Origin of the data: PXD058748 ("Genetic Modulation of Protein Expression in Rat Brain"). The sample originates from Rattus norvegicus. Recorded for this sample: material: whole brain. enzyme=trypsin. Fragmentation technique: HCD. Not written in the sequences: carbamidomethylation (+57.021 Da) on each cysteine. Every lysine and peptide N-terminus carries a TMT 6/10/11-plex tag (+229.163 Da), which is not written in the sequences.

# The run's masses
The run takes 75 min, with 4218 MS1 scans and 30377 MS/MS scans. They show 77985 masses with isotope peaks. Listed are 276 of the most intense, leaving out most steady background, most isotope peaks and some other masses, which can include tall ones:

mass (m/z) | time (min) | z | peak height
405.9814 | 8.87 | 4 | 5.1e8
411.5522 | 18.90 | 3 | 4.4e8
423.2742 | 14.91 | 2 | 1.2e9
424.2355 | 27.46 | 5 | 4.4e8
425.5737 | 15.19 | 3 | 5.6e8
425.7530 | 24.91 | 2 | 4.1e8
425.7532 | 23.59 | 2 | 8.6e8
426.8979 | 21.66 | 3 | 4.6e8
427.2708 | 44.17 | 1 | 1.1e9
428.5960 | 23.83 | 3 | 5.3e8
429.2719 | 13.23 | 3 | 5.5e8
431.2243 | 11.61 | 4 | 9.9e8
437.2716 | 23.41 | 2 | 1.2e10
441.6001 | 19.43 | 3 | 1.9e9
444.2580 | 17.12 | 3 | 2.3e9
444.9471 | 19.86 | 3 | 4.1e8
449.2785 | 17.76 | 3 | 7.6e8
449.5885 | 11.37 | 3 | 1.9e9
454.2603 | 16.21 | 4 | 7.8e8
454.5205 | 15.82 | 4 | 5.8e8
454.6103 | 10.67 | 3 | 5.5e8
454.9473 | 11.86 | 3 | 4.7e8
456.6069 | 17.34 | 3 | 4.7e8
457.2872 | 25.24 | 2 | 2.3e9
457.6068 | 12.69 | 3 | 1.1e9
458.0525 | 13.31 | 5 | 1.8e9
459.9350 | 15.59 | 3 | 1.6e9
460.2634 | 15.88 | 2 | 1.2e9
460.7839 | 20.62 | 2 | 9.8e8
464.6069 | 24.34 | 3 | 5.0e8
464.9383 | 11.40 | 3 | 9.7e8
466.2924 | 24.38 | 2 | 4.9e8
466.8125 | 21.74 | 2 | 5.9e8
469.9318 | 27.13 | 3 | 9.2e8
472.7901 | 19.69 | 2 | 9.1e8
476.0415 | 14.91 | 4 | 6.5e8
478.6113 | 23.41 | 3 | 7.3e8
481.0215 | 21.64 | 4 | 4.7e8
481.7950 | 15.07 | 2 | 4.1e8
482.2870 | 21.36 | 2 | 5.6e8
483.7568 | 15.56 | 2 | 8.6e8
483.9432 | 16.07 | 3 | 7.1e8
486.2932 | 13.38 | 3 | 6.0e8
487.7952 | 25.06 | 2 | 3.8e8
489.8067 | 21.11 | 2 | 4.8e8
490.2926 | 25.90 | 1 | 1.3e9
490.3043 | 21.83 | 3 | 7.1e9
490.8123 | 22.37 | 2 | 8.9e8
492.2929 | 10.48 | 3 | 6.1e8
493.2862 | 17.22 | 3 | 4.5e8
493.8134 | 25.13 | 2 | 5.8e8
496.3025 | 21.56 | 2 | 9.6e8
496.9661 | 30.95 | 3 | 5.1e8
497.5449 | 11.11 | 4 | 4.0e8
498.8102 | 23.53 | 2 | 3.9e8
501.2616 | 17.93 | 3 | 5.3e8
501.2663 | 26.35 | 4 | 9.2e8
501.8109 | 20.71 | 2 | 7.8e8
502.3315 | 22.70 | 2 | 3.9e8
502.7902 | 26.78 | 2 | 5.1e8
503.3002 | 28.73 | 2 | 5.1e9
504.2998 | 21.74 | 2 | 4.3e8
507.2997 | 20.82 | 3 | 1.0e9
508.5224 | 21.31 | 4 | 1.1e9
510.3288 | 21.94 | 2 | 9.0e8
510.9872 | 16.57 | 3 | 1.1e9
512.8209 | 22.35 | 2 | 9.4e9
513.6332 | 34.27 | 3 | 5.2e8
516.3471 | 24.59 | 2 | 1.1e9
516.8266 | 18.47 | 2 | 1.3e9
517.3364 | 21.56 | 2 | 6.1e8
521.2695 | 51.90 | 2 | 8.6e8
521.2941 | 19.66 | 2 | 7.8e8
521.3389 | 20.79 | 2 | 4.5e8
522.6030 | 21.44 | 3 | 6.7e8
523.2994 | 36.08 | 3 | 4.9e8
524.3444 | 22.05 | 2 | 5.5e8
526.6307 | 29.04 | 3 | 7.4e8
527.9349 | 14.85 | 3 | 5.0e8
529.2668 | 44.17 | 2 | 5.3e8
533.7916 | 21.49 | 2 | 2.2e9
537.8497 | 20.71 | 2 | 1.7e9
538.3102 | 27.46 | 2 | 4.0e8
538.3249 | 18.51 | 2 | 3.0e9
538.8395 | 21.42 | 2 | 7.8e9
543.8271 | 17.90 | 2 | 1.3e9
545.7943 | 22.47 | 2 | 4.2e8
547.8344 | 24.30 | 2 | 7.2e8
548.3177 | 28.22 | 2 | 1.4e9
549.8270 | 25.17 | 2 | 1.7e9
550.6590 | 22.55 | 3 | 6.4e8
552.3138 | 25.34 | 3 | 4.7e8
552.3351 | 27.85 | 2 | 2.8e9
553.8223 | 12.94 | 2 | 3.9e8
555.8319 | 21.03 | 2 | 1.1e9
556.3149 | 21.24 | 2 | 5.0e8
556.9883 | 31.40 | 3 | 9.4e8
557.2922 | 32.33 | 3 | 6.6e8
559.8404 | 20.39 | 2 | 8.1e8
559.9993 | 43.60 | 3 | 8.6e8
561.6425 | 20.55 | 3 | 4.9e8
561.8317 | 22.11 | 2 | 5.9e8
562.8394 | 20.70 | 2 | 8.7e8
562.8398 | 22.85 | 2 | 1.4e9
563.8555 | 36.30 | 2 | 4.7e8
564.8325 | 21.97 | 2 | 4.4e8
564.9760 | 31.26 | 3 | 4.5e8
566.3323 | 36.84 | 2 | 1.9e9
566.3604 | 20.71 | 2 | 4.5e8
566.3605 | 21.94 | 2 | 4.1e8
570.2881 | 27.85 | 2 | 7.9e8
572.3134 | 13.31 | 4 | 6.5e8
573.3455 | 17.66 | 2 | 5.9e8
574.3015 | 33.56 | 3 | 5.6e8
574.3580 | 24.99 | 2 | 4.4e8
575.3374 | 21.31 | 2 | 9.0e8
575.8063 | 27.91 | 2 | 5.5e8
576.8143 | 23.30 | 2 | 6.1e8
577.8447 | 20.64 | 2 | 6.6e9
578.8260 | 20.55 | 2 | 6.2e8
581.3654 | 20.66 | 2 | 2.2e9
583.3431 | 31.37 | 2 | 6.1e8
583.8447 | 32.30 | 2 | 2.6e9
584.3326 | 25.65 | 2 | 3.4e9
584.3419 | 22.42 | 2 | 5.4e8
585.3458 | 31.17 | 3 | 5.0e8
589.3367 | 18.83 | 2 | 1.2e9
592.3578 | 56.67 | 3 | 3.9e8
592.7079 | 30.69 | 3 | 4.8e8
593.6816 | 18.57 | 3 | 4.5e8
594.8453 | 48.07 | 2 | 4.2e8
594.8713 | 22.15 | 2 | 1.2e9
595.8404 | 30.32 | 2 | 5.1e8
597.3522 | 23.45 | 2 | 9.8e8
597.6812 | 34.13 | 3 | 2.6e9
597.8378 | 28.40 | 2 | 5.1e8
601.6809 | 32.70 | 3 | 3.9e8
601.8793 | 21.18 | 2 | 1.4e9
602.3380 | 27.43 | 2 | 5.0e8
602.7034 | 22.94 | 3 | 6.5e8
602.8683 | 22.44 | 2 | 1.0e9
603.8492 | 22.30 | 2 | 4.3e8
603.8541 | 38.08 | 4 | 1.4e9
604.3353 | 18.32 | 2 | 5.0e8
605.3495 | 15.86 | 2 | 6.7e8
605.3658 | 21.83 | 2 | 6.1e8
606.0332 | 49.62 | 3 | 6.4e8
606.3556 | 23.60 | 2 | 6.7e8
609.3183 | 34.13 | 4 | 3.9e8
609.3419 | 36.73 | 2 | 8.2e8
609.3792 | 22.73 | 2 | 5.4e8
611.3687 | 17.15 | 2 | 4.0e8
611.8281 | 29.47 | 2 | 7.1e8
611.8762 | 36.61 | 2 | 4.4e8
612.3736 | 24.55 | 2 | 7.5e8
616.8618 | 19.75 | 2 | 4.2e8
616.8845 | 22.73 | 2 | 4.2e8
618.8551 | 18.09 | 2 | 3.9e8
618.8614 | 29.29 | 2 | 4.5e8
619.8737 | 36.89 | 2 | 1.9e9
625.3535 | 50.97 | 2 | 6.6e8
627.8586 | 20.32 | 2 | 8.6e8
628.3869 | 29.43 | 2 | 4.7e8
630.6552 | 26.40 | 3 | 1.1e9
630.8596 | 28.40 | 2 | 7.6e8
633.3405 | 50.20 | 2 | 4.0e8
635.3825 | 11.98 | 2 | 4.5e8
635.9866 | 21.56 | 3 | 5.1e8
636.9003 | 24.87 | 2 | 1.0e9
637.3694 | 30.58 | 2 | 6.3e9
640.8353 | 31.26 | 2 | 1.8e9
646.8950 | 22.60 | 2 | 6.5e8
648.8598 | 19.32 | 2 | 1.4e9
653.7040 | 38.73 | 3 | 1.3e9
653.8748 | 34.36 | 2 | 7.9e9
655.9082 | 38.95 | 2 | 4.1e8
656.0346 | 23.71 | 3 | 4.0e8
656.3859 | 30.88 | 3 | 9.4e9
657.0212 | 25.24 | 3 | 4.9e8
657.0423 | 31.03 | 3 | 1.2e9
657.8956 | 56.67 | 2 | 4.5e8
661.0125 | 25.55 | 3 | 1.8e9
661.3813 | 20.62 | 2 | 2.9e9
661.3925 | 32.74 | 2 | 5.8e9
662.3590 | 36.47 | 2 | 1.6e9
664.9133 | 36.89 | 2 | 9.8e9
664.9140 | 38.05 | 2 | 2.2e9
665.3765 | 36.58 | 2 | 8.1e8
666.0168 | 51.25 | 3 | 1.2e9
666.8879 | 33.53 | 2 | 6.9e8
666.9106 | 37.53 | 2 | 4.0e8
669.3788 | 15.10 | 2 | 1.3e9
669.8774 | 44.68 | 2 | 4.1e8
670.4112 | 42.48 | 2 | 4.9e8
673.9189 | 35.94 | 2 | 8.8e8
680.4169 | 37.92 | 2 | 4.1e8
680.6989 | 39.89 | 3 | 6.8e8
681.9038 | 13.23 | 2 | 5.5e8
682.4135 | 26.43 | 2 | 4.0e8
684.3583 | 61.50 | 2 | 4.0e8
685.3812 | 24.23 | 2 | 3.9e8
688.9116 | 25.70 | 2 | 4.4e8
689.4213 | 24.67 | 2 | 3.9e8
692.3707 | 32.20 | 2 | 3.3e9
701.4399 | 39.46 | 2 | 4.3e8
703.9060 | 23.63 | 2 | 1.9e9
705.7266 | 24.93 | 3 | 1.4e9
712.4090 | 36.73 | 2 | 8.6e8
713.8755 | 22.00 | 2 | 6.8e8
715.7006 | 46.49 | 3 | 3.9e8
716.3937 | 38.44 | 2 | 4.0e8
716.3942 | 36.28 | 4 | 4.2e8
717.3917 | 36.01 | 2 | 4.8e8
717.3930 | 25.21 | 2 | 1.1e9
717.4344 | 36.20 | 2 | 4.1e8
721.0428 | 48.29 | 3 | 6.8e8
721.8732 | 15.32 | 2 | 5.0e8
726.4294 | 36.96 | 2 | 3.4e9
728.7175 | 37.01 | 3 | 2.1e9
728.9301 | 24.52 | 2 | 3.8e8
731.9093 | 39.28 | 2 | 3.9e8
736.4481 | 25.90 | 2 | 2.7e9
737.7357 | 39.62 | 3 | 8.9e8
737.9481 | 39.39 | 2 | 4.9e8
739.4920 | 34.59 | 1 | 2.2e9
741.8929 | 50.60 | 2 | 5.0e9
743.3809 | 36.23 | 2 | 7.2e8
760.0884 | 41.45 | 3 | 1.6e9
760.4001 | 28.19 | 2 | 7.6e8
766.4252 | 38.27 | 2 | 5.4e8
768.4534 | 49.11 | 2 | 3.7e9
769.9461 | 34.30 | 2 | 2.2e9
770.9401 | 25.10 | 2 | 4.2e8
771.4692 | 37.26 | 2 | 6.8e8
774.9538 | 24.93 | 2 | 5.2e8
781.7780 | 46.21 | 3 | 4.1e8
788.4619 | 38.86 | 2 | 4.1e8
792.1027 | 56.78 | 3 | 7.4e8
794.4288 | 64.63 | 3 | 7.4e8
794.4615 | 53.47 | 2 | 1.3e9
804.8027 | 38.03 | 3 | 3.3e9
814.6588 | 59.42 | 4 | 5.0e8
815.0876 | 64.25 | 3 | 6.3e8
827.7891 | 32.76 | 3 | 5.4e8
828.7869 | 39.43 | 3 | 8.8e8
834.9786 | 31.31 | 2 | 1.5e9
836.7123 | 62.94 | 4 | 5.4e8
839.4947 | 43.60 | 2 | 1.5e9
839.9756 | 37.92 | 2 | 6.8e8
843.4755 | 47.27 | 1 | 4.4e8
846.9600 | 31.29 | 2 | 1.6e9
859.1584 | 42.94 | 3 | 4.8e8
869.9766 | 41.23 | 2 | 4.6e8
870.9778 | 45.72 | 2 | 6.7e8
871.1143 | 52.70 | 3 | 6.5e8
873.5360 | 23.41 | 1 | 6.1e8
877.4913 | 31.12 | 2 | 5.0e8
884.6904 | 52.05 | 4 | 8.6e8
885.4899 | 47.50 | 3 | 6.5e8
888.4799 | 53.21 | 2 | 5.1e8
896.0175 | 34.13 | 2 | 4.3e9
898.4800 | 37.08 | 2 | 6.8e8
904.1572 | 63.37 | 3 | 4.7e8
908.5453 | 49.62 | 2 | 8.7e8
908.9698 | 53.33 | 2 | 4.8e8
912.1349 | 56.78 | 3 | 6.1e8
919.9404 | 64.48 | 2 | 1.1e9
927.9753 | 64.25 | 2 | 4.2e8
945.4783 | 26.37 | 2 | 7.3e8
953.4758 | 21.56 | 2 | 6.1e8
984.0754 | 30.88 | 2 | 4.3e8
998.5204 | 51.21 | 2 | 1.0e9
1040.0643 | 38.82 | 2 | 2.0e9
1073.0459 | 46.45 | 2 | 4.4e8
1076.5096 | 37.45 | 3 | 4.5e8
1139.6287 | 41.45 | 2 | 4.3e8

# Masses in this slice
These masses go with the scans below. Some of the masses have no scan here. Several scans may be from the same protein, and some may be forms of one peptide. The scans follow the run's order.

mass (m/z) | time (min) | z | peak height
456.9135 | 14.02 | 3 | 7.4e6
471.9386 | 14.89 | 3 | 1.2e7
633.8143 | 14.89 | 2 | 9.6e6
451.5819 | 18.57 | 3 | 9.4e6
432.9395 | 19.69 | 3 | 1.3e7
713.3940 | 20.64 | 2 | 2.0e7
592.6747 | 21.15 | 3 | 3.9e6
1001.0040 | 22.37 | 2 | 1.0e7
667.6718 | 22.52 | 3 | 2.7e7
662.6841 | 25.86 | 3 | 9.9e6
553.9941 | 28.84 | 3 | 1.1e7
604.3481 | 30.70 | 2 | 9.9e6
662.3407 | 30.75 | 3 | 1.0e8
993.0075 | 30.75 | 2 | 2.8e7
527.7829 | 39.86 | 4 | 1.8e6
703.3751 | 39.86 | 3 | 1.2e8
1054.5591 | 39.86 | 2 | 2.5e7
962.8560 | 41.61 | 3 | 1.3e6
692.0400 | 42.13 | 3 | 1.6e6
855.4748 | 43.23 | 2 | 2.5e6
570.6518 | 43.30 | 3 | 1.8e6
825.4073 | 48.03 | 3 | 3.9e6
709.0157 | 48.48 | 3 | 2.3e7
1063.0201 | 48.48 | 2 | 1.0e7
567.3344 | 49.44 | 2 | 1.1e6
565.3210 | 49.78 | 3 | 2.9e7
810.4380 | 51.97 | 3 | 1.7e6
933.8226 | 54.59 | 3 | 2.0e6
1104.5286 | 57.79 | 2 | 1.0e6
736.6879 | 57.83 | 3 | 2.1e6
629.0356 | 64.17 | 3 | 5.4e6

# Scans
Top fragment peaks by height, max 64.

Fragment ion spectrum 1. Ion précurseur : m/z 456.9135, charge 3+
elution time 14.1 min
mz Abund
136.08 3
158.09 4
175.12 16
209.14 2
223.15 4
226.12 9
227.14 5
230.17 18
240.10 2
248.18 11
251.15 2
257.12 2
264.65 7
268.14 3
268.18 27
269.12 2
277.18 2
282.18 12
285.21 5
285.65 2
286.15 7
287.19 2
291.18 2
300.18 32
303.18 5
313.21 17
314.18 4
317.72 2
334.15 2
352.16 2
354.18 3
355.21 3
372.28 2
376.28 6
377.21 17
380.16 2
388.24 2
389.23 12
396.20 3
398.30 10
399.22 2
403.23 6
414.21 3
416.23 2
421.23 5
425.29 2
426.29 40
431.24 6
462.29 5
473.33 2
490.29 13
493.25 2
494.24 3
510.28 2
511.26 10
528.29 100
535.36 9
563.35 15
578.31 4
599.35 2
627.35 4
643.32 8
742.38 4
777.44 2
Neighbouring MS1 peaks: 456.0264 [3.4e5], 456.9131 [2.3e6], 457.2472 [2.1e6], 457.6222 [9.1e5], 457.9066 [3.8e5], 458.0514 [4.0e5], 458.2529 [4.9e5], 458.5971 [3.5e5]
Fragment annotation: 158.09 (y1-NH3); 175.12 (y1); 226.12 (int PQ); 230.17 (cleaved tag); 251.15 (int LH); 257.12 (int QQ); 264.65 (y4++); 286.15 (y2-NH3); 303.18 (y2); 314.18 (b3++); 352.16 (int HVD); 354.18 (int PQQ); 377.21 (b1); 414.21 (y3-NH3); 421.23 (b5++); 426.29 (b2-CH4SO); 431.24 (y3); 462.29 (a2); 490.29 (b2); 510.28 (y4-H2O); 511.26 (y4-NH3); 528.29 (y4); 563.35 (b3-CH4SO); 599.35 (a3); 627.35 (b3); 643.32 (y5); 742.38 (y6); 777.44 (b5-CH4SO)
Sequences that fit: {"M[Oxidation]LHVDPQQR": "99%"}

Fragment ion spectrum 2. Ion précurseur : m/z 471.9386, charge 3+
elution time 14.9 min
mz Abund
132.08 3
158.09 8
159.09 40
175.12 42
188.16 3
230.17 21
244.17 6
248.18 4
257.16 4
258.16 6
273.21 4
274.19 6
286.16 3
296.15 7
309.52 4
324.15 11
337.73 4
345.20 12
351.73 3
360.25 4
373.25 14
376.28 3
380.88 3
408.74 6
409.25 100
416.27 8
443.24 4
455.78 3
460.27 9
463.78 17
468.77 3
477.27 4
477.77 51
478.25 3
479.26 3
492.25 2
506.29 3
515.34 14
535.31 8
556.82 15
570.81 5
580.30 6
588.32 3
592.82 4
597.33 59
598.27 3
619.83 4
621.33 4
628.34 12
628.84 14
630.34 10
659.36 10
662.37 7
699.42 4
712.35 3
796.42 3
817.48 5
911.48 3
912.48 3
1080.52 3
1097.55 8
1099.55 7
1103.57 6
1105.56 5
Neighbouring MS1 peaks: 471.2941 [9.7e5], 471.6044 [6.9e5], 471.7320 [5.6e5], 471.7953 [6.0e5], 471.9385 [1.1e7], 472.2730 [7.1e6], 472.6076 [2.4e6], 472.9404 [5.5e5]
Fragment annotation: 158.09 (y1-NH3); 159.09 (imm. W); 175.12 (y1); 230.17 (cleaved tag); 257.16 (y2-NH3); 258.16 (int WV-CO); 274.19 (y2); 286.16 (int WV); 296.15 (int HW-CO); 324.15 (int HW); 345.20 (b1); 351.73 (b2++); 409.25 (b3++); 443.24 (y3-NH3); 460.27 (y3); 468.77 (b4-H2O++); 477.77 (b4++); 535.31 (y6++); 570.81 (b5++); 580.30 (y4-NH3); 597.33 (y4); 712.35 (y5); 817.48 (b3)
Sequences that fit: {"DKDHWVR": "99%"}

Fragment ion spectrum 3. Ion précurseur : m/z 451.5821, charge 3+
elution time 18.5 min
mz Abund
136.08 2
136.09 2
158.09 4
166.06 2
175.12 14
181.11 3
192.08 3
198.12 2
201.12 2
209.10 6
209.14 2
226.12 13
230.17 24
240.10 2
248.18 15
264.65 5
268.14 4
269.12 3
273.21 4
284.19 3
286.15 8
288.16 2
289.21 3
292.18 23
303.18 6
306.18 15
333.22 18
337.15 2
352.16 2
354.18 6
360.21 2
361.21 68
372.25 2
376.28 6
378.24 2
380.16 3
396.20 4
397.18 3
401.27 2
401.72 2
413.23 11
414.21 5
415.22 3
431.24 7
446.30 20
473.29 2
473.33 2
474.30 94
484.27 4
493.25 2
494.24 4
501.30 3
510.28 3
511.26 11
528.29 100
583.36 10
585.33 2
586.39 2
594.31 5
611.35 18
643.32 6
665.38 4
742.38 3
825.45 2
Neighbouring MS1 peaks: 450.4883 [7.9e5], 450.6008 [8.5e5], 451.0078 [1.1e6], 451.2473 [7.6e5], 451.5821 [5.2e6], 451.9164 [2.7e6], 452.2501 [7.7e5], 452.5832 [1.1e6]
Relative to scan 1, this peptide measures about 15.99 Da lighter. Recurring here: that scan's y1, y2, y3, y4, y4++, y5 and y6. Moved by the same mass, divided by the ion's charge: scan 1's b1 to 361.21, b2 to 474.30, b3 to 611.35, b3++ to 306.18, b5++ to 413.23.
Fragment annotation: 158.09 (y1-NH3); 175.12 (y1); 198.12 (int PQ-CO); 226.12 (int PQ); 230.17 (cleaved tag); 264.65 (y4++); 286.15 (y2-NH3); 303.18 (y2); 306.18 (b3++); 333.22 (a1); 352.16 (int HVD); 354.18 (int PQQ); 361.21 (b1); 413.23 (b5++); 414.21 (y3-NH3); 431.24 (y3); 446.30 (a2); 474.30 (b2); 510.28 (y4-H2O); 511.26 (y4-NH3); 528.29 (y4); 583.36 (a3); 611.35 (b3); 643.32 (y5); 742.38 (y6); 825.45 (b5)
Sequences that fit: {"MLHVDPQQR": "99%"}

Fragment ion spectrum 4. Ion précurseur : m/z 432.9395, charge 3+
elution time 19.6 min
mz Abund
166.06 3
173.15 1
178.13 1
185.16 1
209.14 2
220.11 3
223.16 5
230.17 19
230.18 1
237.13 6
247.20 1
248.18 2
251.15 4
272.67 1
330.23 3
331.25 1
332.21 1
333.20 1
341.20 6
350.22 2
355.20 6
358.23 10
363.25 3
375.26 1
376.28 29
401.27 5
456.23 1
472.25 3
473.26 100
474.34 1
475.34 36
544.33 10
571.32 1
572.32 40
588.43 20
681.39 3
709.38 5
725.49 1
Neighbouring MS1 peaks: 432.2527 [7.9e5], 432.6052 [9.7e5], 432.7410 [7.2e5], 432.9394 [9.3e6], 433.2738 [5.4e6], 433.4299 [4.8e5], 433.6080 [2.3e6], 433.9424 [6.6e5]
Fragment annotation: 209.14 (int VH-CO); 223.16 (int HL-CO); 230.17 (cleaved tag); 237.13 (int VH); 251.15 (int HL); 330.23 (a1); 350.22 (int VHL); 355.20 (b4++); 358.23 (b1); 363.25 (y4++); 376.28 (y1); 456.23 (b2-NH3); 473.26 (b2); 475.34 (y2); 544.33 (a3); 572.32 (b3); 588.43 (y3); 681.39 (a4); 709.38 (b4); 725.49 (y4)
Sequences that fit: {"QDVHLVK": "99%"}

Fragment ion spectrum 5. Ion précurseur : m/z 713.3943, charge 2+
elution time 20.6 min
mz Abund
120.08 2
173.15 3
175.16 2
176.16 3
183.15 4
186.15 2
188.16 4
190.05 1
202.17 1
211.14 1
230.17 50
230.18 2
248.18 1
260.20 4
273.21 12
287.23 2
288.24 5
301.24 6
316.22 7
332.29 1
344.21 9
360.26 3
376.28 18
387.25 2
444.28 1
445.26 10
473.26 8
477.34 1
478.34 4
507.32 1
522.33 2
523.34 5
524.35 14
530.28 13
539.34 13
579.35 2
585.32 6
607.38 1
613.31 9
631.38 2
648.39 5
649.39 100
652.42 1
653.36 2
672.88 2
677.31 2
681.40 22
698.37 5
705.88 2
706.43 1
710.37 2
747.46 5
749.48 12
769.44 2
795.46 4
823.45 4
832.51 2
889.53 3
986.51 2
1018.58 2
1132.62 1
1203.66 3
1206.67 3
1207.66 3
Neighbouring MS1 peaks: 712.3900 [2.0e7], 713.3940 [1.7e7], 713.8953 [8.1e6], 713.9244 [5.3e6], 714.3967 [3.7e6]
Fragment annotation: 230.17 (cleaved tag); 316.22 (a1); 344.21 (b1); 376.28 (y1); 445.26 (a2); 473.26 (b2); 530.28 (b3); 539.34 (y2); 613.31 (b4-CH4SO); 652.42 (y3); 677.31 (b4); 681.40 (parent-CH4SO++); 710.37 (b5-CH4SO); 749.48 (y4); 823.45 (b6-CH4SO); 832.51 (y5-CH4SO); 889.53 (y6-CH4SO); 986.51 (b7-CH4SO); 1018.58 (y7-CH4SO)
Sequences that fit: {"NEGM[Oxidation]PIYK": "99%"}

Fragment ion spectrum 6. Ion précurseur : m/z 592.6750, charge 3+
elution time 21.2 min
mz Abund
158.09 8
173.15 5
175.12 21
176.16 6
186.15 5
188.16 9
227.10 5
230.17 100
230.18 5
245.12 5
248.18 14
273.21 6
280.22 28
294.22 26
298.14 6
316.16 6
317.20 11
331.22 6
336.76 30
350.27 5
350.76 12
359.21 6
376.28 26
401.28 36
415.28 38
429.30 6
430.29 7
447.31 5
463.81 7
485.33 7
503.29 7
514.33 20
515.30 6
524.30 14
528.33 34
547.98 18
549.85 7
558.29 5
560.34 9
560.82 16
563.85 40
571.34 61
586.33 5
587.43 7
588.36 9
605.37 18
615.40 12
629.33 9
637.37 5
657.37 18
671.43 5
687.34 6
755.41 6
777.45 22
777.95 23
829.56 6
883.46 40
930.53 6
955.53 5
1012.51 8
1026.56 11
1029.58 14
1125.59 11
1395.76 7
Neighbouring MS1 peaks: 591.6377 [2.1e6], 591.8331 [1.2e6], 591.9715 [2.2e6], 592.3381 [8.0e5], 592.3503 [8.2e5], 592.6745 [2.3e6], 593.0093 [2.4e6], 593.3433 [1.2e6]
Fragment annotation: 158.09 (y1-NH3); 175.12 (y1); 230.17 (cleaved tag); 245.12 (y2-NH3); 294.22 (b1++); 298.14 (int PEA); 350.76 (b2++); 415.28 (b3++); 463.81 (b4++); 503.29 (y4); 528.33 (b5++); 563.85 (b6++); 571.34 (parent-CH4SO+++); 586.33 (y5-CH4SO); 587.43 (b1); 637.37 (b7++); 657.37 (y6-CH4SO); 829.56 (b3); 883.46 (y8-CH4SO); 1012.51 (y9-CH4SO); 1125.59 (y10-CH4SO)
Sequences that fit: {"KIEPEAM[Oxidation]LQSR": "99%"}

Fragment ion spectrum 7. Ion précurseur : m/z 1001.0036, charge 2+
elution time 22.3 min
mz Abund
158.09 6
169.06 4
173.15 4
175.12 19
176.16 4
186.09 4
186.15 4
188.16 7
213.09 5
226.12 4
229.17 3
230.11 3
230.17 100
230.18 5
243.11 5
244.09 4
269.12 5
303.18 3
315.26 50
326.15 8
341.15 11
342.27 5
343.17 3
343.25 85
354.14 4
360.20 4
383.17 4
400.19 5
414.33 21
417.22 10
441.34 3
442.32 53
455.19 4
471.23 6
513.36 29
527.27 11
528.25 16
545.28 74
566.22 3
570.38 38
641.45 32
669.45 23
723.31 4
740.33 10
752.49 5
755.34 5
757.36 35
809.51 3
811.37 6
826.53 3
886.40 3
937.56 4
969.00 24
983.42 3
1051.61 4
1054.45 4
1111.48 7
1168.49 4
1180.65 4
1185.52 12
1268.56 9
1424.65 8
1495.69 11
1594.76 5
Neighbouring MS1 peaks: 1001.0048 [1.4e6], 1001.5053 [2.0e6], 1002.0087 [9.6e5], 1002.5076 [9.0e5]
Fragment annotation: 158.09 (y1-NH3); 175.12 (y1); 186.09 (int GQ); 213.09 (int PD); 230.17 (cleaved tag); 243.11 (int QN); 244.09 (int NE); 303.18 (y2); 315.26 (a1); 341.15 (int NEP); 343.17 (y3-NH3); 343.25 (b1); 360.20 (y3); 400.19 (y4-NH3); 414.33 (a2); 417.22 (y4); 442.32 (b2); 455.19 (int PDQGG); 513.36 (b3); 528.25 (y5-NH3); 545.28 (y5); 570.38 (b4); 641.45 (a5); 669.45 (b5); 740.33 (y7-NH3); 752.49 (b6-CH4SO); 757.36 (y7); 809.51 (b7-CH4SO); 886.40 (y8); 937.56 (b8-CH4SO); 969.00 (parent-CH4SO++); 983.42 (y9-NH3); 1051.61 (b9-CH4SO); 1111.48 (y10-NH3); 1168.49 (y11-NH3); 1180.65 (b10-CH4SO); 1185.52 (y11); 1268.56 (y12-CH4SO); 1424.65 (y14-CH4SO); 1495.69 (y15-CH4SO); 1594.76 (y16-CH4SO)
Sequences that fit: {"LVAGVM[Oxidation]GQNEPDQGGQR": "99%"}

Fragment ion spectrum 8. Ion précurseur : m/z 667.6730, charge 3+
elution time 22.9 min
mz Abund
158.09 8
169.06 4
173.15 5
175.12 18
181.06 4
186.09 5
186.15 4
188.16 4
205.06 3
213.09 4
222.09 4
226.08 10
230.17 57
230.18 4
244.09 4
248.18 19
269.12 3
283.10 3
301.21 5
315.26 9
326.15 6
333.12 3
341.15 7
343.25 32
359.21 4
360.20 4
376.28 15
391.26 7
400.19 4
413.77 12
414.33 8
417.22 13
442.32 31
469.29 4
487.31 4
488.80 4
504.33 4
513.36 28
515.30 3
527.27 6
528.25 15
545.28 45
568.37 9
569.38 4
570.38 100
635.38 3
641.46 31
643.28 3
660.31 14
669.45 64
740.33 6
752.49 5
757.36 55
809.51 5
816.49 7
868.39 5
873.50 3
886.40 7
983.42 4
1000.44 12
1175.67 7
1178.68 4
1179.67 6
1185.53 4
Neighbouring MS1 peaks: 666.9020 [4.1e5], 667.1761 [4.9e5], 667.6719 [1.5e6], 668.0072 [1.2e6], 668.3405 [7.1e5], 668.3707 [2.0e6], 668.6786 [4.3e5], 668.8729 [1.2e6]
The same neutral mass as scan 7, in a different charge state. Recurring here: that scan's b5, y1, y3, y4, y5, y7, y8 and y11.
Fragment annotation: 158.09 (y1-NH3); 175.12 (y1); 186.09 (int GQ); 205.06 (int M[Oxidation]G); 213.09 (int PD); 226.08 (int NE-H2O); 230.17 (cleaved tag); 244.09 (int NE); 315.26 (a1); 333.12 (int M[Oxidation]GQ); 341.15 (int NEP); 343.25 (b1); 360.20 (y3); 400.19 (y4-NH3); 414.33 (a2); 417.22 (y4); 442.32 (b2); 513.36 (b3); 528.25 (y5-NH3); 545.28 (y5); 570.38 (b4); 641.46 (a5); 643.28 (y6-NH3); 660.31 (y6); 669.45 (b5); 740.33 (y7-NH3); 752.49 (b6-CH4SO); 757.36 (y7); 809.51 (b7-CH4SO); 816.49 (b6); 868.39 (y8-H2O); 873.50 (b7); 886.40 (y8); 983.42 (y9-NH3); 1000.44 (y9); 1185.53 (y11)
Sequences that fit: {"LVAGVM[Oxidation]GQNEPDQGGQR": "99%"}

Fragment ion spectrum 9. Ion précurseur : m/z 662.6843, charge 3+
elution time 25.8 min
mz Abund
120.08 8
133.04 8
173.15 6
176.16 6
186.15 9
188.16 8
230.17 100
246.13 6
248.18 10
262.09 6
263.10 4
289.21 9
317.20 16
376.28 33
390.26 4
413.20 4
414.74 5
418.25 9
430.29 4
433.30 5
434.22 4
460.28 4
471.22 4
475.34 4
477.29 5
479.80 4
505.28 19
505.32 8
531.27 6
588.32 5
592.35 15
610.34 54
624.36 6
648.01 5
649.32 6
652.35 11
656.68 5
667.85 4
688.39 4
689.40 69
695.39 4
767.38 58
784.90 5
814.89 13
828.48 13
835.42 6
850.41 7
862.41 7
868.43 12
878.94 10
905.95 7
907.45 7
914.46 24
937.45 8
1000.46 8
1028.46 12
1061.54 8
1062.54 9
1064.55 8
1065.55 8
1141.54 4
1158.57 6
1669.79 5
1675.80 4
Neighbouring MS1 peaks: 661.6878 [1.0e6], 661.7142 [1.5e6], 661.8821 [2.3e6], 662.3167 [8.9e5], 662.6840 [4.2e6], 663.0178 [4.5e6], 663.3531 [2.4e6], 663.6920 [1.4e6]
Fragment annotation: 120.08 (imm. F); 133.04 (imm. C(cam)); 230.17 (cleaved tag); 262.09 (int TC); 263.10 (int FD); 289.21 (a1); 317.20 (b1); 376.28 (y1); 390.26 (a2); 414.74 (y5-NH3++); 418.25 (b2); 477.29 (a3); 479.80 (y6++); 505.28 (b3); 505.32 (y2); 531.27 (int TCLR); 592.35 (y3); 610.34 (y8++); 624.36 (a4); 649.32 (b9++); 652.35 (b4); 656.68 (parent-H2O+++); 667.85 (y9++); 689.40 (y4); 767.38 (b5); 784.90 (y11++); 828.48 (y5-NH3); 835.42 (y12++); 850.41 (b6-H2O); 868.43 (b6); 1000.46 (a7); 1028.46 (b7); 1141.54 (b8)
Sequences that fit: {"STSFDTCLRPSEK": "99%"}

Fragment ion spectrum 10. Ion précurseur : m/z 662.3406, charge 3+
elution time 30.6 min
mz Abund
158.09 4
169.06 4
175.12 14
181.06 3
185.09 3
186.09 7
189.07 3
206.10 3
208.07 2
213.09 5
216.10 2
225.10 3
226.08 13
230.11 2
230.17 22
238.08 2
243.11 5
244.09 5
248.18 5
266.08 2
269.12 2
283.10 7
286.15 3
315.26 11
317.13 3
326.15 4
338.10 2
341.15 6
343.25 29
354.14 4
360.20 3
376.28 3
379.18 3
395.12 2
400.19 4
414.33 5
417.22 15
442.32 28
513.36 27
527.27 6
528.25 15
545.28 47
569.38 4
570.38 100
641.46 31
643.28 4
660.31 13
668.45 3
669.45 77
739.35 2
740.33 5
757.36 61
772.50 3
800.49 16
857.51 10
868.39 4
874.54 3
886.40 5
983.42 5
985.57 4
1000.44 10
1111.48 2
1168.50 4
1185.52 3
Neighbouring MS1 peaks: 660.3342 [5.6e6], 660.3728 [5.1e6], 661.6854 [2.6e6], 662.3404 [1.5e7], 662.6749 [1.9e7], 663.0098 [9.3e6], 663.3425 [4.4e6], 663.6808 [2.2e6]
Relative to scan 7, this peptide measures about 15.99 Da lighter. Shared peaks include scan 7's b5, y1, y3, y4, y5, y7, y8 and y11.
Fragment annotation: 158.09 (y1-NH3); 175.12 (y1); 185.09 (int PD-CO); 186.09 (int GQ); 189.07 (int MG); 213.09 (int PD); 216.10 (int NE-CO); 226.08 (int NE-H2O); 230.17 (cleaved tag); 243.11 (int QN); 244.09 (int NE); 286.15 (y2-NH3); 315.26 (a1); 317.13 (int MGQ); 341.15 (int NEP); 343.25 (b1); 360.20 (y3); 379.18 (y7++); 400.19 (y4-NH3); 414.33 (a2); 417.22 (y4); 442.32 (b2); 513.36 (b3); 528.25 (y5-NH3); 545.28 (y5); 570.38 (b4); 641.46 (a5); 643.28 (y6-NH3); 660.31 (y6); 669.45 (b5); 739.35 (y7-H2O); 740.33 (y7-NH3); 757.36 (y7); 772.50 (a6); 800.49 (b6); 857.51 (b7); 868.39 (y8-H2O); 886.40 (y8); 983.42 (y9-NH3); 985.57 (b8); 1000.44 (y9); 1111.48 (y10-NH3); 1168.50 (y11-NH3); 1185.52 (y11)
Sequences that fit: {"LVAGVMGQNEPDQGGQR": "99%"}

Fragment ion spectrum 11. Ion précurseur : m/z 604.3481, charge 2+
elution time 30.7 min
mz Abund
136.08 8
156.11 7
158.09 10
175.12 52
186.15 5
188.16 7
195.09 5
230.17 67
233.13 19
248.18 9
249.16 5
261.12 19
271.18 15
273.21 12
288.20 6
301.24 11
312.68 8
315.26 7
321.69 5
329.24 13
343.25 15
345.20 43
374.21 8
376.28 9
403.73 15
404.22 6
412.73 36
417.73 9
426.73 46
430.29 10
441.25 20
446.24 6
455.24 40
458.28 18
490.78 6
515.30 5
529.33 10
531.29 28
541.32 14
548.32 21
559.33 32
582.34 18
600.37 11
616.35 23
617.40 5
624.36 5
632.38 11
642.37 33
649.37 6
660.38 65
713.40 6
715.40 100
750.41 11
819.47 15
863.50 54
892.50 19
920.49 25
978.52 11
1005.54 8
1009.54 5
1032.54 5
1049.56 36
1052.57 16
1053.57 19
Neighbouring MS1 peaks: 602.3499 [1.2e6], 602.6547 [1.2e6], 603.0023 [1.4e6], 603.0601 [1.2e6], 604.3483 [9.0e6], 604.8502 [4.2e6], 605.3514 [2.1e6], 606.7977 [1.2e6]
Fragment annotation: 136.08 (imm. Y); 158.09 (y1-NH3); 175.12 (y1); 230.17 (cleaved tag); 271.18 (y2-NH3); 288.20 (y2); 345.20 (b1); 374.21 (int PYI); 430.29 (a2); 458.28 (b2); 531.29 (y4-NH3); 541.32 (b3-H2O); 548.32 (y4); 559.33 (b3); 632.38 (a4); 642.37 (b4-H2O); 649.37 (y5); 660.38 (b4); 750.41 (y6); 863.50 (y7); 892.50 (a6); 920.49 (b6)
Sequences that fit: {"DLTTPYIR": "99%"}

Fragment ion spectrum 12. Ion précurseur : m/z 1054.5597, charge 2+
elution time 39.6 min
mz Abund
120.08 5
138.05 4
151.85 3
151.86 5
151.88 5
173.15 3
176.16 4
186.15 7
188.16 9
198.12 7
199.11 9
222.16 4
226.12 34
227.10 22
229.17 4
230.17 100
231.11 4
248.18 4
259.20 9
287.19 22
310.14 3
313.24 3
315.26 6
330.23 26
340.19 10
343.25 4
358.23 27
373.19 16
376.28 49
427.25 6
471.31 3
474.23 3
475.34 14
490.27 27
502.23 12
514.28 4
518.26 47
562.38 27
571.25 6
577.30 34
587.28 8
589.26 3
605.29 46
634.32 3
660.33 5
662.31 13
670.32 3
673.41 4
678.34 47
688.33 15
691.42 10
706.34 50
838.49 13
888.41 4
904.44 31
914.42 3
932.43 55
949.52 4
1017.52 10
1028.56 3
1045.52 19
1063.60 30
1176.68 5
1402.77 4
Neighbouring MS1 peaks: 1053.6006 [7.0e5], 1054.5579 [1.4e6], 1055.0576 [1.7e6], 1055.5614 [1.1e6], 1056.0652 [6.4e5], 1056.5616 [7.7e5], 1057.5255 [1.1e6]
Fragment annotation: 120.08 (imm. F); 198.12 (int PQ-CO); 199.11 (int TP); 226.12 (int PQ); 227.10 (int PE); 230.17 (cleaved tag); 259.20 (a1); 287.19 (b1); 330.23 (a2); 340.19 (int PEL); 358.23 (b2); 373.19 (int PQF); 376.28 (y1); 475.34 (y2); 490.27 (a3); 502.23 (int PQFE); 518.26 (b3); 562.38 (y3); 577.30 (a4); 587.28 (b4-H2O); 589.26 (int PQFES); 605.29 (b4); 673.41 (y4-H2O); 678.34 (a5); 688.33 (b5-H2O); 691.42 (y4); 706.34 (b5); 838.49 (y5); 904.44 (a7); 914.42 (b7-H2O); 932.43 (b7); 949.52 (y6-NH3); 1017.52 (a8); 1045.52 (b8); 1063.60 (y7); 1176.68 (y8); 1402.77 (y10)
Sequences that fit: {"GACSTPELPQFESVK": "99%"}

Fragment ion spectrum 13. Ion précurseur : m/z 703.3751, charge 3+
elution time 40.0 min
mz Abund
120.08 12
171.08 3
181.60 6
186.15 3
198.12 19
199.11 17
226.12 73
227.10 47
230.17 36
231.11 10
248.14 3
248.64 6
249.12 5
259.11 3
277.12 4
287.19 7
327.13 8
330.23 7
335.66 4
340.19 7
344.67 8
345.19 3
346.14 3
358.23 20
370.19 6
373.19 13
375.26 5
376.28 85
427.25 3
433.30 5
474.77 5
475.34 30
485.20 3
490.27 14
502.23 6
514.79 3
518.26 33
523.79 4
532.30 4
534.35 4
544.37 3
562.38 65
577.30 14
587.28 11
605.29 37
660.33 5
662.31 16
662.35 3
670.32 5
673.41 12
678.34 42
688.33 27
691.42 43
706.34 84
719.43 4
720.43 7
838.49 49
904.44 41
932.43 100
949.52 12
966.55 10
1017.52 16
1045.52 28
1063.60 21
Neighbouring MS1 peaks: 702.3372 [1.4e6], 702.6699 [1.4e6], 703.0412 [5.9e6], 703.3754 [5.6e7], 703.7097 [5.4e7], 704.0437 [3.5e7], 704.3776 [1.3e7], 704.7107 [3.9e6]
The same neutral mass as scan 12, in a different charge state and at about the same time. Recurring here: scan 12's b7, b8, y1, y2, y3, y4, y5 and y7.
Fragment annotation: 120.08 (imm. F); 198.12 (int PQ-CO); 199.11 (int TP); 226.12 (int PQ); 227.10 (int PE); 230.17 (cleaved tag); 249.12 (int FE-CO); 259.11 (int FE-H2O); 277.12 (int FE); 287.19 (b1); 330.23 (a2); 340.19 (int PEL); 358.23 (b2); 373.19 (int PQF); 376.28 (y1); 474.77 (y6-H2O++); 475.34 (y2); 490.27 (a3); 502.23 (int PQFE); 518.26 (b3); 523.79 (y7-NH3++); 532.30 (y7++); 544.37 (y3-H2O); 562.38 (y3); 577.30 (a4); 587.28 (b4-H2O); 605.29 (b4); 673.41 (y4-H2O); 678.34 (a5); 688.33 (b5-H2O); 691.42 (y4); 706.34 (b5); 838.49 (y5); 904.44 (a7); 932.43 (b7); 949.52 (y6-NH3); 966.55 (y6); 1017.52 (a8); 1045.52 (b8); 1063.60 (y7)
Sequences that fit: {"GACSTPELPQFESVK": "99%"}

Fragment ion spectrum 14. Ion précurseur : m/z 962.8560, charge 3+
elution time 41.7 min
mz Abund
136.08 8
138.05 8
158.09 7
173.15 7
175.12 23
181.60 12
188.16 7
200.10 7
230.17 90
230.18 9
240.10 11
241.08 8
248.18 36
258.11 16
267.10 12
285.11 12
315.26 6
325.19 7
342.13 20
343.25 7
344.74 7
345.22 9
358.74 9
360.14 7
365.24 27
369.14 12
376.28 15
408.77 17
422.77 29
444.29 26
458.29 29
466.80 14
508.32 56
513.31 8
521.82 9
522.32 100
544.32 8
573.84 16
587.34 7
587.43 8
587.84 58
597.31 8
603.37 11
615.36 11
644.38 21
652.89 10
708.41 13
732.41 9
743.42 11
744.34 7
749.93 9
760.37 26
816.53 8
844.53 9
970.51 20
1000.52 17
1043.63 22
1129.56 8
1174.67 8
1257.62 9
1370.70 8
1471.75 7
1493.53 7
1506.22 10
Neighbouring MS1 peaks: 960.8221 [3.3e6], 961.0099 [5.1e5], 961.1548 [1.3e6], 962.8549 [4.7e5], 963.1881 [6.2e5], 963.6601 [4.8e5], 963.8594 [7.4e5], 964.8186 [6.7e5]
Fragment annotation: 158.09 (y1-NH3); 175.12 (y1); 200.10 (int QA); 230.17 (cleaved tag); 240.10 (int EQ-H2O); 258.11 (int EQ); 345.22 (y3); 358.74 (b2++); 422.77 (b3++); 458.29 (b4++); 513.31 (b5-H2O++); 522.32 (b5++); 544.32 (y5); 587.43 (b1); 587.84 (b6++); 615.36 (y6); 644.38 (b7++); 708.41 (b8++); 743.42 (y7); 749.93 (b9-H2O++); 816.53 (a3); 844.53 (b3); 1000.52 (y9); 1043.63 (b5); 1129.56 (y10); 1174.67 (b6); 1257.62 (y11); 1370.70 (y12); 1471.75 (y13)
Sequences that fit: {"KEQAQMLQTLQEQEQAAQGLR": "99%"}

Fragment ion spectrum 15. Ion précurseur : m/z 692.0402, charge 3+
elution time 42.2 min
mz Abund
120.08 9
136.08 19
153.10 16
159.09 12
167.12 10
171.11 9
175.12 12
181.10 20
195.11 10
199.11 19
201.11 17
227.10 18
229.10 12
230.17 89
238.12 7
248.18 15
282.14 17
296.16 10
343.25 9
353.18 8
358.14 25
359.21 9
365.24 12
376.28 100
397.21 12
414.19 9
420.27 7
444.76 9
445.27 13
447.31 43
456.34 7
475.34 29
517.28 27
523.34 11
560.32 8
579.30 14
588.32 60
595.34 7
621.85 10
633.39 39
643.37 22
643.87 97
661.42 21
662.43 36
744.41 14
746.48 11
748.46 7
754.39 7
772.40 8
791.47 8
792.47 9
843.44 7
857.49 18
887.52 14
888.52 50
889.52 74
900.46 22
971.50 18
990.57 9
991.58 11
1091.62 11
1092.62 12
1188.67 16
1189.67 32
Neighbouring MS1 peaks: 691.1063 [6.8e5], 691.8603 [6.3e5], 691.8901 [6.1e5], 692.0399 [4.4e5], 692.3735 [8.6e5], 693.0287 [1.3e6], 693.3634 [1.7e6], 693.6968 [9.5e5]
Fragment annotation: 159.09 (imm. W); 230.17 (cleaved tag); 358.14 (int PME); 359.21 (b1); 376.28 (y1); 447.31 (y2); 517.28 (b3); 560.32 (a4); 588.32 (b4); 633.39 (y3); 744.41 (a6); 746.48 (y4); 754.39 (b6-H2O); 772.40 (b6); 843.44 (b7); 900.46 (b8); 971.50 (b9)
Sequences that fit: {"ESAAPSAGAPMEIWAK": "99%"}

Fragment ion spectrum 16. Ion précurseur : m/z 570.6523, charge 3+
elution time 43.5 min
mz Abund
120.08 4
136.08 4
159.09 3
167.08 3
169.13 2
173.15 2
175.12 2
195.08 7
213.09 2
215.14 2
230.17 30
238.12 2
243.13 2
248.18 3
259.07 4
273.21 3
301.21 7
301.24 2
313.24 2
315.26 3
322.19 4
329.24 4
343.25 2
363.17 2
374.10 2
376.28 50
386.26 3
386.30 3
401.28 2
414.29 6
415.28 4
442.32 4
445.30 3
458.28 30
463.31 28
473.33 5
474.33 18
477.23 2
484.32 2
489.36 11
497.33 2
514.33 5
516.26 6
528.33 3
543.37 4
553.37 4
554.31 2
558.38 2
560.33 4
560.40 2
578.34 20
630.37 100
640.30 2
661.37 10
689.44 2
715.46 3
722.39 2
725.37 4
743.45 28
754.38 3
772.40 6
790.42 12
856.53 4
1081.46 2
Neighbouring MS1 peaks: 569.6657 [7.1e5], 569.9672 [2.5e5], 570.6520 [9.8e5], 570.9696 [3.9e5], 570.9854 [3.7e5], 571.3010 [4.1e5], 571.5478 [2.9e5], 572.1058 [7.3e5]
Fragment annotation: 215.14 (int IT); 230.17 (cleaved tag); 243.13 (int IE); 273.21 (a1); 301.21 (b1); 376.28 (y1); 386.30 (a2); 414.29 (b2); 445.30 (y2-H2O); 463.31 (y2); 497.33 (b3-H2O); 560.33 (y3-H2O); 578.34 (y3); 630.37 (b4); 661.37 (y4-CH4SO); 715.46 (a5); 725.37 (y4); 743.45 (b5); 790.42 (y5-CH4SO); 856.53 (b6)
Sequences that fit: {"AITDIIEM[Oxidation]DSK": "99%"}

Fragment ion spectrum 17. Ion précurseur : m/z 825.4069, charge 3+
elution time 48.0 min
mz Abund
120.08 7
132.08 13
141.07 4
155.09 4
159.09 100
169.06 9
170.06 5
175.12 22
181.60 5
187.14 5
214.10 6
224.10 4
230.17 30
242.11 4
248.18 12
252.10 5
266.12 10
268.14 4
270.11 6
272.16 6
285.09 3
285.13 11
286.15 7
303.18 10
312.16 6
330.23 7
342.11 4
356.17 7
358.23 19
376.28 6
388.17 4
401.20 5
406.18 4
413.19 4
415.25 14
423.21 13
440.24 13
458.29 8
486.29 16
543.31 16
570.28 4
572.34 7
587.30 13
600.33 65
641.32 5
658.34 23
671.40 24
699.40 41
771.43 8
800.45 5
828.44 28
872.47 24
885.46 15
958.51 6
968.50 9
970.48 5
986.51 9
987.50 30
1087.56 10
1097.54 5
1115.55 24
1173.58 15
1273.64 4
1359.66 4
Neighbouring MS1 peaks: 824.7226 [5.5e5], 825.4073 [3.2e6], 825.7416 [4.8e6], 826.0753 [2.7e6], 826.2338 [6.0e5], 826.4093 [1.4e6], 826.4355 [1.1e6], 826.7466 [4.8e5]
Fragment annotation: 120.08 (imm. F); 159.09 (imm. W); 175.12 (y1); 230.17 (cleaved tag); 266.12 (int HQ); 285.13 (int FH); 286.15 (y2-NH3); 303.18 (y2); 330.23 (a1); 356.17 (int AFH); 358.23 (b1); 401.20 (int DTLA); 413.19 (int FHQ); 415.25 (b2); 423.21 (y3-NH3); 440.24 (y3); 458.29 (a3); 486.29 (b3); 543.31 (b4); 570.28 (y4-NH3); 572.34 (a5); 587.30 (y4); 600.33 (b5); 641.32 (y5-NH3); 658.34 (y5); 671.40 (a6); 699.40 (b6); 771.43 (y6); 800.45 (a7); 828.44 (b7); 872.47 (y7); 885.46 (b8); 958.51 (a9); 968.50 (b9-H2O); 970.48 (y8-NH3); 986.51 (b9); 987.50 (y8); 1087.56 (a10); 1097.54 (b10-H2O); 1115.55 (b10); 1173.58 (y9); 1359.66 (y10)
Sequences that fit: {"QGAGGVEGTEWWDTLAFHQR": "99%"}

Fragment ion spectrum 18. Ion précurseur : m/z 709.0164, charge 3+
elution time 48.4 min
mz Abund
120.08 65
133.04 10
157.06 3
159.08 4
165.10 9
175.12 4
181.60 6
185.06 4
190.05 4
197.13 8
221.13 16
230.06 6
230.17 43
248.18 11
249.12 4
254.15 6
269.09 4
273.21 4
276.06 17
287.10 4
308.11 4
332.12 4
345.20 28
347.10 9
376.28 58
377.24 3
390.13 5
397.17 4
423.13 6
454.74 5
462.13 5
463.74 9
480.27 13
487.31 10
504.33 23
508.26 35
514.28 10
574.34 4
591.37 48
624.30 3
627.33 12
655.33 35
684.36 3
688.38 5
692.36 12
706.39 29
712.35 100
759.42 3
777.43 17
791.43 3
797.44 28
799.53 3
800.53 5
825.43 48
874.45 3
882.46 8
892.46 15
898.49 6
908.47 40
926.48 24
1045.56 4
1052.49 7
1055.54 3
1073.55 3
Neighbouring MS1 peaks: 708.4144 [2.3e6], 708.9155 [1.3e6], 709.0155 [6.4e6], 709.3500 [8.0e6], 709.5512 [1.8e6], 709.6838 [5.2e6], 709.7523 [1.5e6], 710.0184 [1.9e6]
Fragment annotation: 120.08 (imm. F); 133.04 (imm. C(cam)); 221.13 (int TF-CO); 230.17 (cleaved tag); 249.12 (int TF); 276.06 (int CD); 308.11 (int FC); 345.20 (b1); 347.10 (int CDA); 376.28 (y1); 423.13 (int FCD); 462.13 (int CDAD); 480.27 (a2); 487.31 (y2-NH3); 504.33 (y2); 508.26 (b2); 574.34 (y3-NH3); 591.37 (y3); 627.33 (a3); 655.33 (b3); 684.36 (a4); 688.38 (y4-H2O); 706.39 (y4); 712.35 (b4); 759.42 (y5-H2O); 777.43 (y5); 797.44 (a5); 825.43 (b5); 874.45 (y6-H2O); 892.46 (y6); 898.49 (a6); 908.47 (b6-H2O); 926.48 (b6); 1045.56 (a7); 1052.49 (y7); 1055.54 (b7-H2O); 1073.55 (b7)
Sequences that fit: {"DYFGLTFCDADSQK": "99%"}

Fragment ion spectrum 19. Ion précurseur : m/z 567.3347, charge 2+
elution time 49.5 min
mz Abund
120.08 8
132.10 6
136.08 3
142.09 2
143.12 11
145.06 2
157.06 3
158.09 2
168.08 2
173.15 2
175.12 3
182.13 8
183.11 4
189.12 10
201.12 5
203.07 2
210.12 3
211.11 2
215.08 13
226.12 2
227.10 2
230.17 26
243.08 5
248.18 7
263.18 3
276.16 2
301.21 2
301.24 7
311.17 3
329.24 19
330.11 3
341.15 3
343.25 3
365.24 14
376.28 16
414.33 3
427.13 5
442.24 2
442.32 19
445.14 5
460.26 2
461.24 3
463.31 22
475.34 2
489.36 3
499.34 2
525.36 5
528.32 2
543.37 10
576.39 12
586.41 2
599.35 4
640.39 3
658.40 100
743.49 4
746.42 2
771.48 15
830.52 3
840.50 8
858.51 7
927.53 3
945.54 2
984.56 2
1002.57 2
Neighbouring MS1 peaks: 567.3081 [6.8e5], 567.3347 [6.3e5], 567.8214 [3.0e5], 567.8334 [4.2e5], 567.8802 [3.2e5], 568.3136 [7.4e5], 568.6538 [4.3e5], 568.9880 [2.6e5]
Fragment annotation: 132.10 (y1); 145.06 (int SG); 183.11 (int LS-H2O); 189.12 (y2); 201.12 (int LS); 230.17 (cleaved tag); 276.16 (y3); 301.24 (a1); 329.24 (b1); 414.33 (a2); 442.32 (b2); 525.36 (b3-H2O); 543.37 (b3); 640.39 (b4-H2O); 658.40 (b4); 743.49 (a5); 771.48 (b5); 830.52 (a6); 840.50 (b6-H2O); 858.51 (b6); 927.53 (b7-H2O); 945.54 (b7); 984.56 (b8-H2O); 1002.57 (b8)
Sequences that fit: {"VITDLSSGI": "99%"}

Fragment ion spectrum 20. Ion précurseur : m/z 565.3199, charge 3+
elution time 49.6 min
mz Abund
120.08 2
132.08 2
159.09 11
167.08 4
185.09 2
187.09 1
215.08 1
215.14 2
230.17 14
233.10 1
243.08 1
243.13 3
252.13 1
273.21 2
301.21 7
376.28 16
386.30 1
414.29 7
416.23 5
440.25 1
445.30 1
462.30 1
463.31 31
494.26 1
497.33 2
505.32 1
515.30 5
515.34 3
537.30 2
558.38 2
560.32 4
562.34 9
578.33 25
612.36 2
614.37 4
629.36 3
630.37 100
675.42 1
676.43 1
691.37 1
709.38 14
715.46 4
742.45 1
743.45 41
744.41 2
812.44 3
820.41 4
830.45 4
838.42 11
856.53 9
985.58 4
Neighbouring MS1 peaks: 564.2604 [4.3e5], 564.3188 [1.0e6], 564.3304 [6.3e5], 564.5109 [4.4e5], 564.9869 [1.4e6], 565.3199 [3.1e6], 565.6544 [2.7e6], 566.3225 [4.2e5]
Against scan 16, the neutral mass is about 16.00 Da lighter. Shared peaks include scan 16's b1, b2, b4, b5, b6, y1, y2 and y3. Moved by the same mass: that scan's y4 to 709.38.
Fragment annotation: 215.14 (int IT); 230.17 (cleaved tag); 243.13 (int IE); 273.21 (a1); 301.21 (b1); 376.28 (y1); 386.30 (a2); 414.29 (b2); 445.30 (y2-H2O); 463.31 (y2); 497.33 (b3-H2O); 515.34 (b3); 560.32 (y3-H2O); 578.33 (y3); 612.36 (b4-H2O); 630.37 (b4); 691.37 (y4-H2O); 709.38 (y4); 715.46 (a5); 743.45 (b5); 820.41 (y5-H2O); 838.42 (y5); 856.53 (b6); 985.58 (b7)
Sequences that fit: {"AITDIIEMDSK": "99%"}

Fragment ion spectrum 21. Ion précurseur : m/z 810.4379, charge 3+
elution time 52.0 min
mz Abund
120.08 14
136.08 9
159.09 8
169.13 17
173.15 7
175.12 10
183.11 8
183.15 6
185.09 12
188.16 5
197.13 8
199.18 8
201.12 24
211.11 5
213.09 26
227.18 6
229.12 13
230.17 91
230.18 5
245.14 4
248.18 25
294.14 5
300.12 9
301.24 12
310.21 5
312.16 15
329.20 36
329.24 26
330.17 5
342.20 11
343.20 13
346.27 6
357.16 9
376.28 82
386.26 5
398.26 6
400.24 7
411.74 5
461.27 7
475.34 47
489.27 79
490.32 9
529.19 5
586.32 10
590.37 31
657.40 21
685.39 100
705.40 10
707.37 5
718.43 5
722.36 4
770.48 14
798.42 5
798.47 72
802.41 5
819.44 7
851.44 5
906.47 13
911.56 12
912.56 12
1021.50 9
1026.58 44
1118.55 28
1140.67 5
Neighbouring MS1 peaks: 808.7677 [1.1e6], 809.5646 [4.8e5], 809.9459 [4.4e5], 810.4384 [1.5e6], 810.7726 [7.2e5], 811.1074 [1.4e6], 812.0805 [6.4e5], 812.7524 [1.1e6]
Fragment annotation: 169.13 (int PV-CO); 185.09 (int PD-CO); 197.13 (int PV); 199.18 (int LI-CO); 201.12 (int ID-CO); 213.09 (int PD); 227.18 (int LI); 229.12 (int ID); 230.17 (cleaved tag); 300.12 (int PDS); 301.24 (a1); 310.21 (int PVL); 312.16 (int DLT-H2O); 329.24 (b1); 330.17 (int DLT); 342.20 (int LID); 357.16 (int CPV); 376.28 (y1); 461.27 (a2); 475.34 (y2); 489.27 (b2); 529.19 (int PDSND); 586.32 (b3); 590.37 (y3); 657.40 (a4); 685.39 (b4); 705.40 (y4); 770.48 (a5); 798.47 (b5); 802.41 (y5-NH3); 819.44 (y5); 906.47 (y6); 911.56 (b6); 912.56 (b6 iso1); 1021.50 (y7); 1026.58 (b7); 1118.55 (y8)
Sequences that fit: {"VCPVLIDLTAPDSNDDVK": "99%"}

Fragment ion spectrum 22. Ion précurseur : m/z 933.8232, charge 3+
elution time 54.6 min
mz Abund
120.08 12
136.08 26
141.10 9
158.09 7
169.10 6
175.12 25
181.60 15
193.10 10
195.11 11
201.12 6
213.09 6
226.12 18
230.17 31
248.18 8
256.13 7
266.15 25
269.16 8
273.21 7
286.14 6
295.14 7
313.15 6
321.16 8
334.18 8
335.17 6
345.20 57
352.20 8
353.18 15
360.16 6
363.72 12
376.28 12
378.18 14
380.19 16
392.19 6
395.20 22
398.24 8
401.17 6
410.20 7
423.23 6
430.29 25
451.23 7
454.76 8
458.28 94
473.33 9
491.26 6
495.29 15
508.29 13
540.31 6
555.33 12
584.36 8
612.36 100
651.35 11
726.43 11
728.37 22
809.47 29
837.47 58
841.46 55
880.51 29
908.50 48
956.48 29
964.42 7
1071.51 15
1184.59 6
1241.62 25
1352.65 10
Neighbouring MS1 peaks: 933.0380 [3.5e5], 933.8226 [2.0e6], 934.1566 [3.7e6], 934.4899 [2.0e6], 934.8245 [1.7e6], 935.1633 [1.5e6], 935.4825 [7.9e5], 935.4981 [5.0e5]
Fragment annotation: 136.08 (imm. Y); 141.10 (int AP-CO); 158.09 (y1-NH3); 169.10 (int AP); 175.12 (y1); 195.11 (int PP); 226.12 (int PQ); 230.17 (cleaved tag); 256.13 (int PAS); 266.15 (int APP); 286.14 (int GLD); 313.15 (int PASG); 321.16 (y2-NH3); 334.18 (int IGY); 345.20 (b1); 353.18 (int PPAS); 378.18 (y3-NH3); 380.19 (int PGPQ); 395.20 (y3); 401.17 (int GLDD); 410.20 (int PPASG); 430.29 (a2); 451.23 (int PGPQA); 458.28 (b2); 491.26 (y4-NH3); 508.29 (y4); 555.33 (b3); 584.36 (a4); 612.36 (b4); 728.37 (y6); 809.47 (a6); 837.47 (b6); 841.46 (y7); 880.51 (a7); 908.50 (b7); 956.48 (y8); 1071.51 (y9); 1184.59 (y10); 1241.62 (y11); 1352.65 (y12-NH3)
Sequences that fit: {"DLPGPQAPPASGLQGLDDIGYIGYR": "99%"}

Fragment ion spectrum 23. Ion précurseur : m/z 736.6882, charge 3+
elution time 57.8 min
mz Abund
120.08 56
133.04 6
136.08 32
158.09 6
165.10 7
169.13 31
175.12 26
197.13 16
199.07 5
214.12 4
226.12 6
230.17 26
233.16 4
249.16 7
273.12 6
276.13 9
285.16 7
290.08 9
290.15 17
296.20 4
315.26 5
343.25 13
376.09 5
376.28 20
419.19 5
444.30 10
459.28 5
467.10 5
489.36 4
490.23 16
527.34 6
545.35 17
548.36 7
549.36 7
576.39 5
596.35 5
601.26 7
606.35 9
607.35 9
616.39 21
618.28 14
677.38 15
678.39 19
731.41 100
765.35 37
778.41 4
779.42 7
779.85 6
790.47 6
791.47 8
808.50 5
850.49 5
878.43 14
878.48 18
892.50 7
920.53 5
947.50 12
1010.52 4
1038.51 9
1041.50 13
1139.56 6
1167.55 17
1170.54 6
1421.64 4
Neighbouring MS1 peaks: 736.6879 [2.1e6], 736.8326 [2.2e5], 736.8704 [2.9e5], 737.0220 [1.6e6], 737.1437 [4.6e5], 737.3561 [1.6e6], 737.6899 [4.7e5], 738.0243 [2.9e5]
Fragment annotation: 120.08 (imm. F); 133.04 (imm. C(cam)); 136.08 (imm. Y); 158.09 (y1-NH3); 175.12 (y1); 230.17 (cleaved tag); 273.12 (y2-NH3); 276.13 (int FQ); 290.08 (int CE); 290.15 (y2); 315.26 (a1); 343.25 (b1); 419.19 (y3); 444.30 (b2); 490.23 (y4); 527.34 (b3-H2O); 545.35 (b3); 601.26 (y5-NH3); 616.39 (b4); 618.28 (y5); 731.41 (b5); 765.35 (y6); 850.49 (a6); 878.43 (y7); 878.48 (b6); 1010.52 (a7); 1038.51 (b7); 1041.50 (y8); 1139.56 (a8); 1167.55 (b8); 1170.54 (y9)
Sequences that fit: {"LTTADFCEYLFQAEDR": "99%"}

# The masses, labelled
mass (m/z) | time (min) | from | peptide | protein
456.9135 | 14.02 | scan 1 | M[Oxidation]LHVDPQQR | Rps6ka2
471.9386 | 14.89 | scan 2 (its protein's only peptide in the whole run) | DKDHWVR | Smyd5 (rests on one peptide)
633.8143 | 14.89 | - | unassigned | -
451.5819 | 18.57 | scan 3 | MLHVDPQQR | Rps6ka2
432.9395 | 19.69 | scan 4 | QDVHLVK | Rps6ka2
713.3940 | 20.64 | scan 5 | NEGM[Oxidation]PIYK | Dnaja4
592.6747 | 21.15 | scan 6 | KIEPEAM[Oxidation]LQSR | Epb41l1
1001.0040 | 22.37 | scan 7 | LVAGVM[Oxidation]GQNEPDQGGQR | Hsd17b10
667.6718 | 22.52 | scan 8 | LVAGVM[Oxidation]GQNEPDQGGQR | Hsd17b10
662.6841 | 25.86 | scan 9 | STSFDTCLRPSEK | Mprip
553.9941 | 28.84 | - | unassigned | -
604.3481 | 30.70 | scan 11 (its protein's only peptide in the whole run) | DLTTPYIR | Serpina3k (rests on one peptide)
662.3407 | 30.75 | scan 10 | LVAGVMGQNEPDQGGQR | Hsd17b10
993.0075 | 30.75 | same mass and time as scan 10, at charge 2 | LVAGVMGQNEPDQGGQR | Hsd17b10
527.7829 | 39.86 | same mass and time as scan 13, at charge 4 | GACSTPELPQFESVK | Epb41l1
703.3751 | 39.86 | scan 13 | GACSTPELPQFESVK | Epb41l1
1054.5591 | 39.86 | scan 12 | GACSTPELPQFESVK | Epb41l1
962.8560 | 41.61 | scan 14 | KEQAQMLQTLQEQEQAAQGLR | Numa1
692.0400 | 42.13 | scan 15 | ESAAPSAGAPMEIWAK | Mprip
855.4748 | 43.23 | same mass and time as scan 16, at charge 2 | AITDIIEM[Oxidation]DSK | Rabgef1
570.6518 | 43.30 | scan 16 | AITDIIEM[Oxidation]DSK | Rabgef1
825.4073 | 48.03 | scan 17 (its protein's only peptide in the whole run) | QGAGGVEGTEWWDTLAFHQR | Cspg4 (rests on one peptide)
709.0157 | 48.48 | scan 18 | DYFGLTFCDADSQK | Epb41l1
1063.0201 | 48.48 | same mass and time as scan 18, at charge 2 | DYFGLTFCDADSQK | Epb41l1
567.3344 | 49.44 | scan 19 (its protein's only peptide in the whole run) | VITDLSSGI | St3gal3 (rests on one peptide)
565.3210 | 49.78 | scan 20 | AITDIIEMDSK | Rabgef1
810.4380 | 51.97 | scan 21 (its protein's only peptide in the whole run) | VCPVLIDLTAPDSNDDVK | Ppp4r1 (rests on one peptide)
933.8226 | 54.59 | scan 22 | DLPGPQAPPASGLQGLDDIGYIGYR | Arhgap23
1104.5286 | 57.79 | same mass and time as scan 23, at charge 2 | LTTADFCEYLFQAEDR | Arhgap23
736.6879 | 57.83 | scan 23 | LTTADFCEYLFQAEDR | Arhgap23
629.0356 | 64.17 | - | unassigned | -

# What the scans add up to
- Scans 1, 3 and 4: 2 peptides of Ribosomal protein S6 kinase (Rps6ka2, A0A8I6AWJ2). These scans cover residues 681-689 and 715-721 of its 762 residues.
- Scans 6, 12, 13 and 18: 3 peptides of Band 4.1-like protein 1 (Epb41l1, Q9WTP0). These scans cover residues 136-149, 681-695 and 709-719 of its 879 residues.
- Scans 9 and 15: 2 peptides of Myosin phosphatase Rho interacting protein (Mprip, A0A0G2JUR5). These scans cover residues 623-635 and 1607-1622 of its 2428 residues.
- Scans 22 and 23: 2 peptides of Rho GTPase activating protein 23 (Arhgap23, F1M2D4). These scans cover residues 425-449 and 805-820 of its 1505 residues.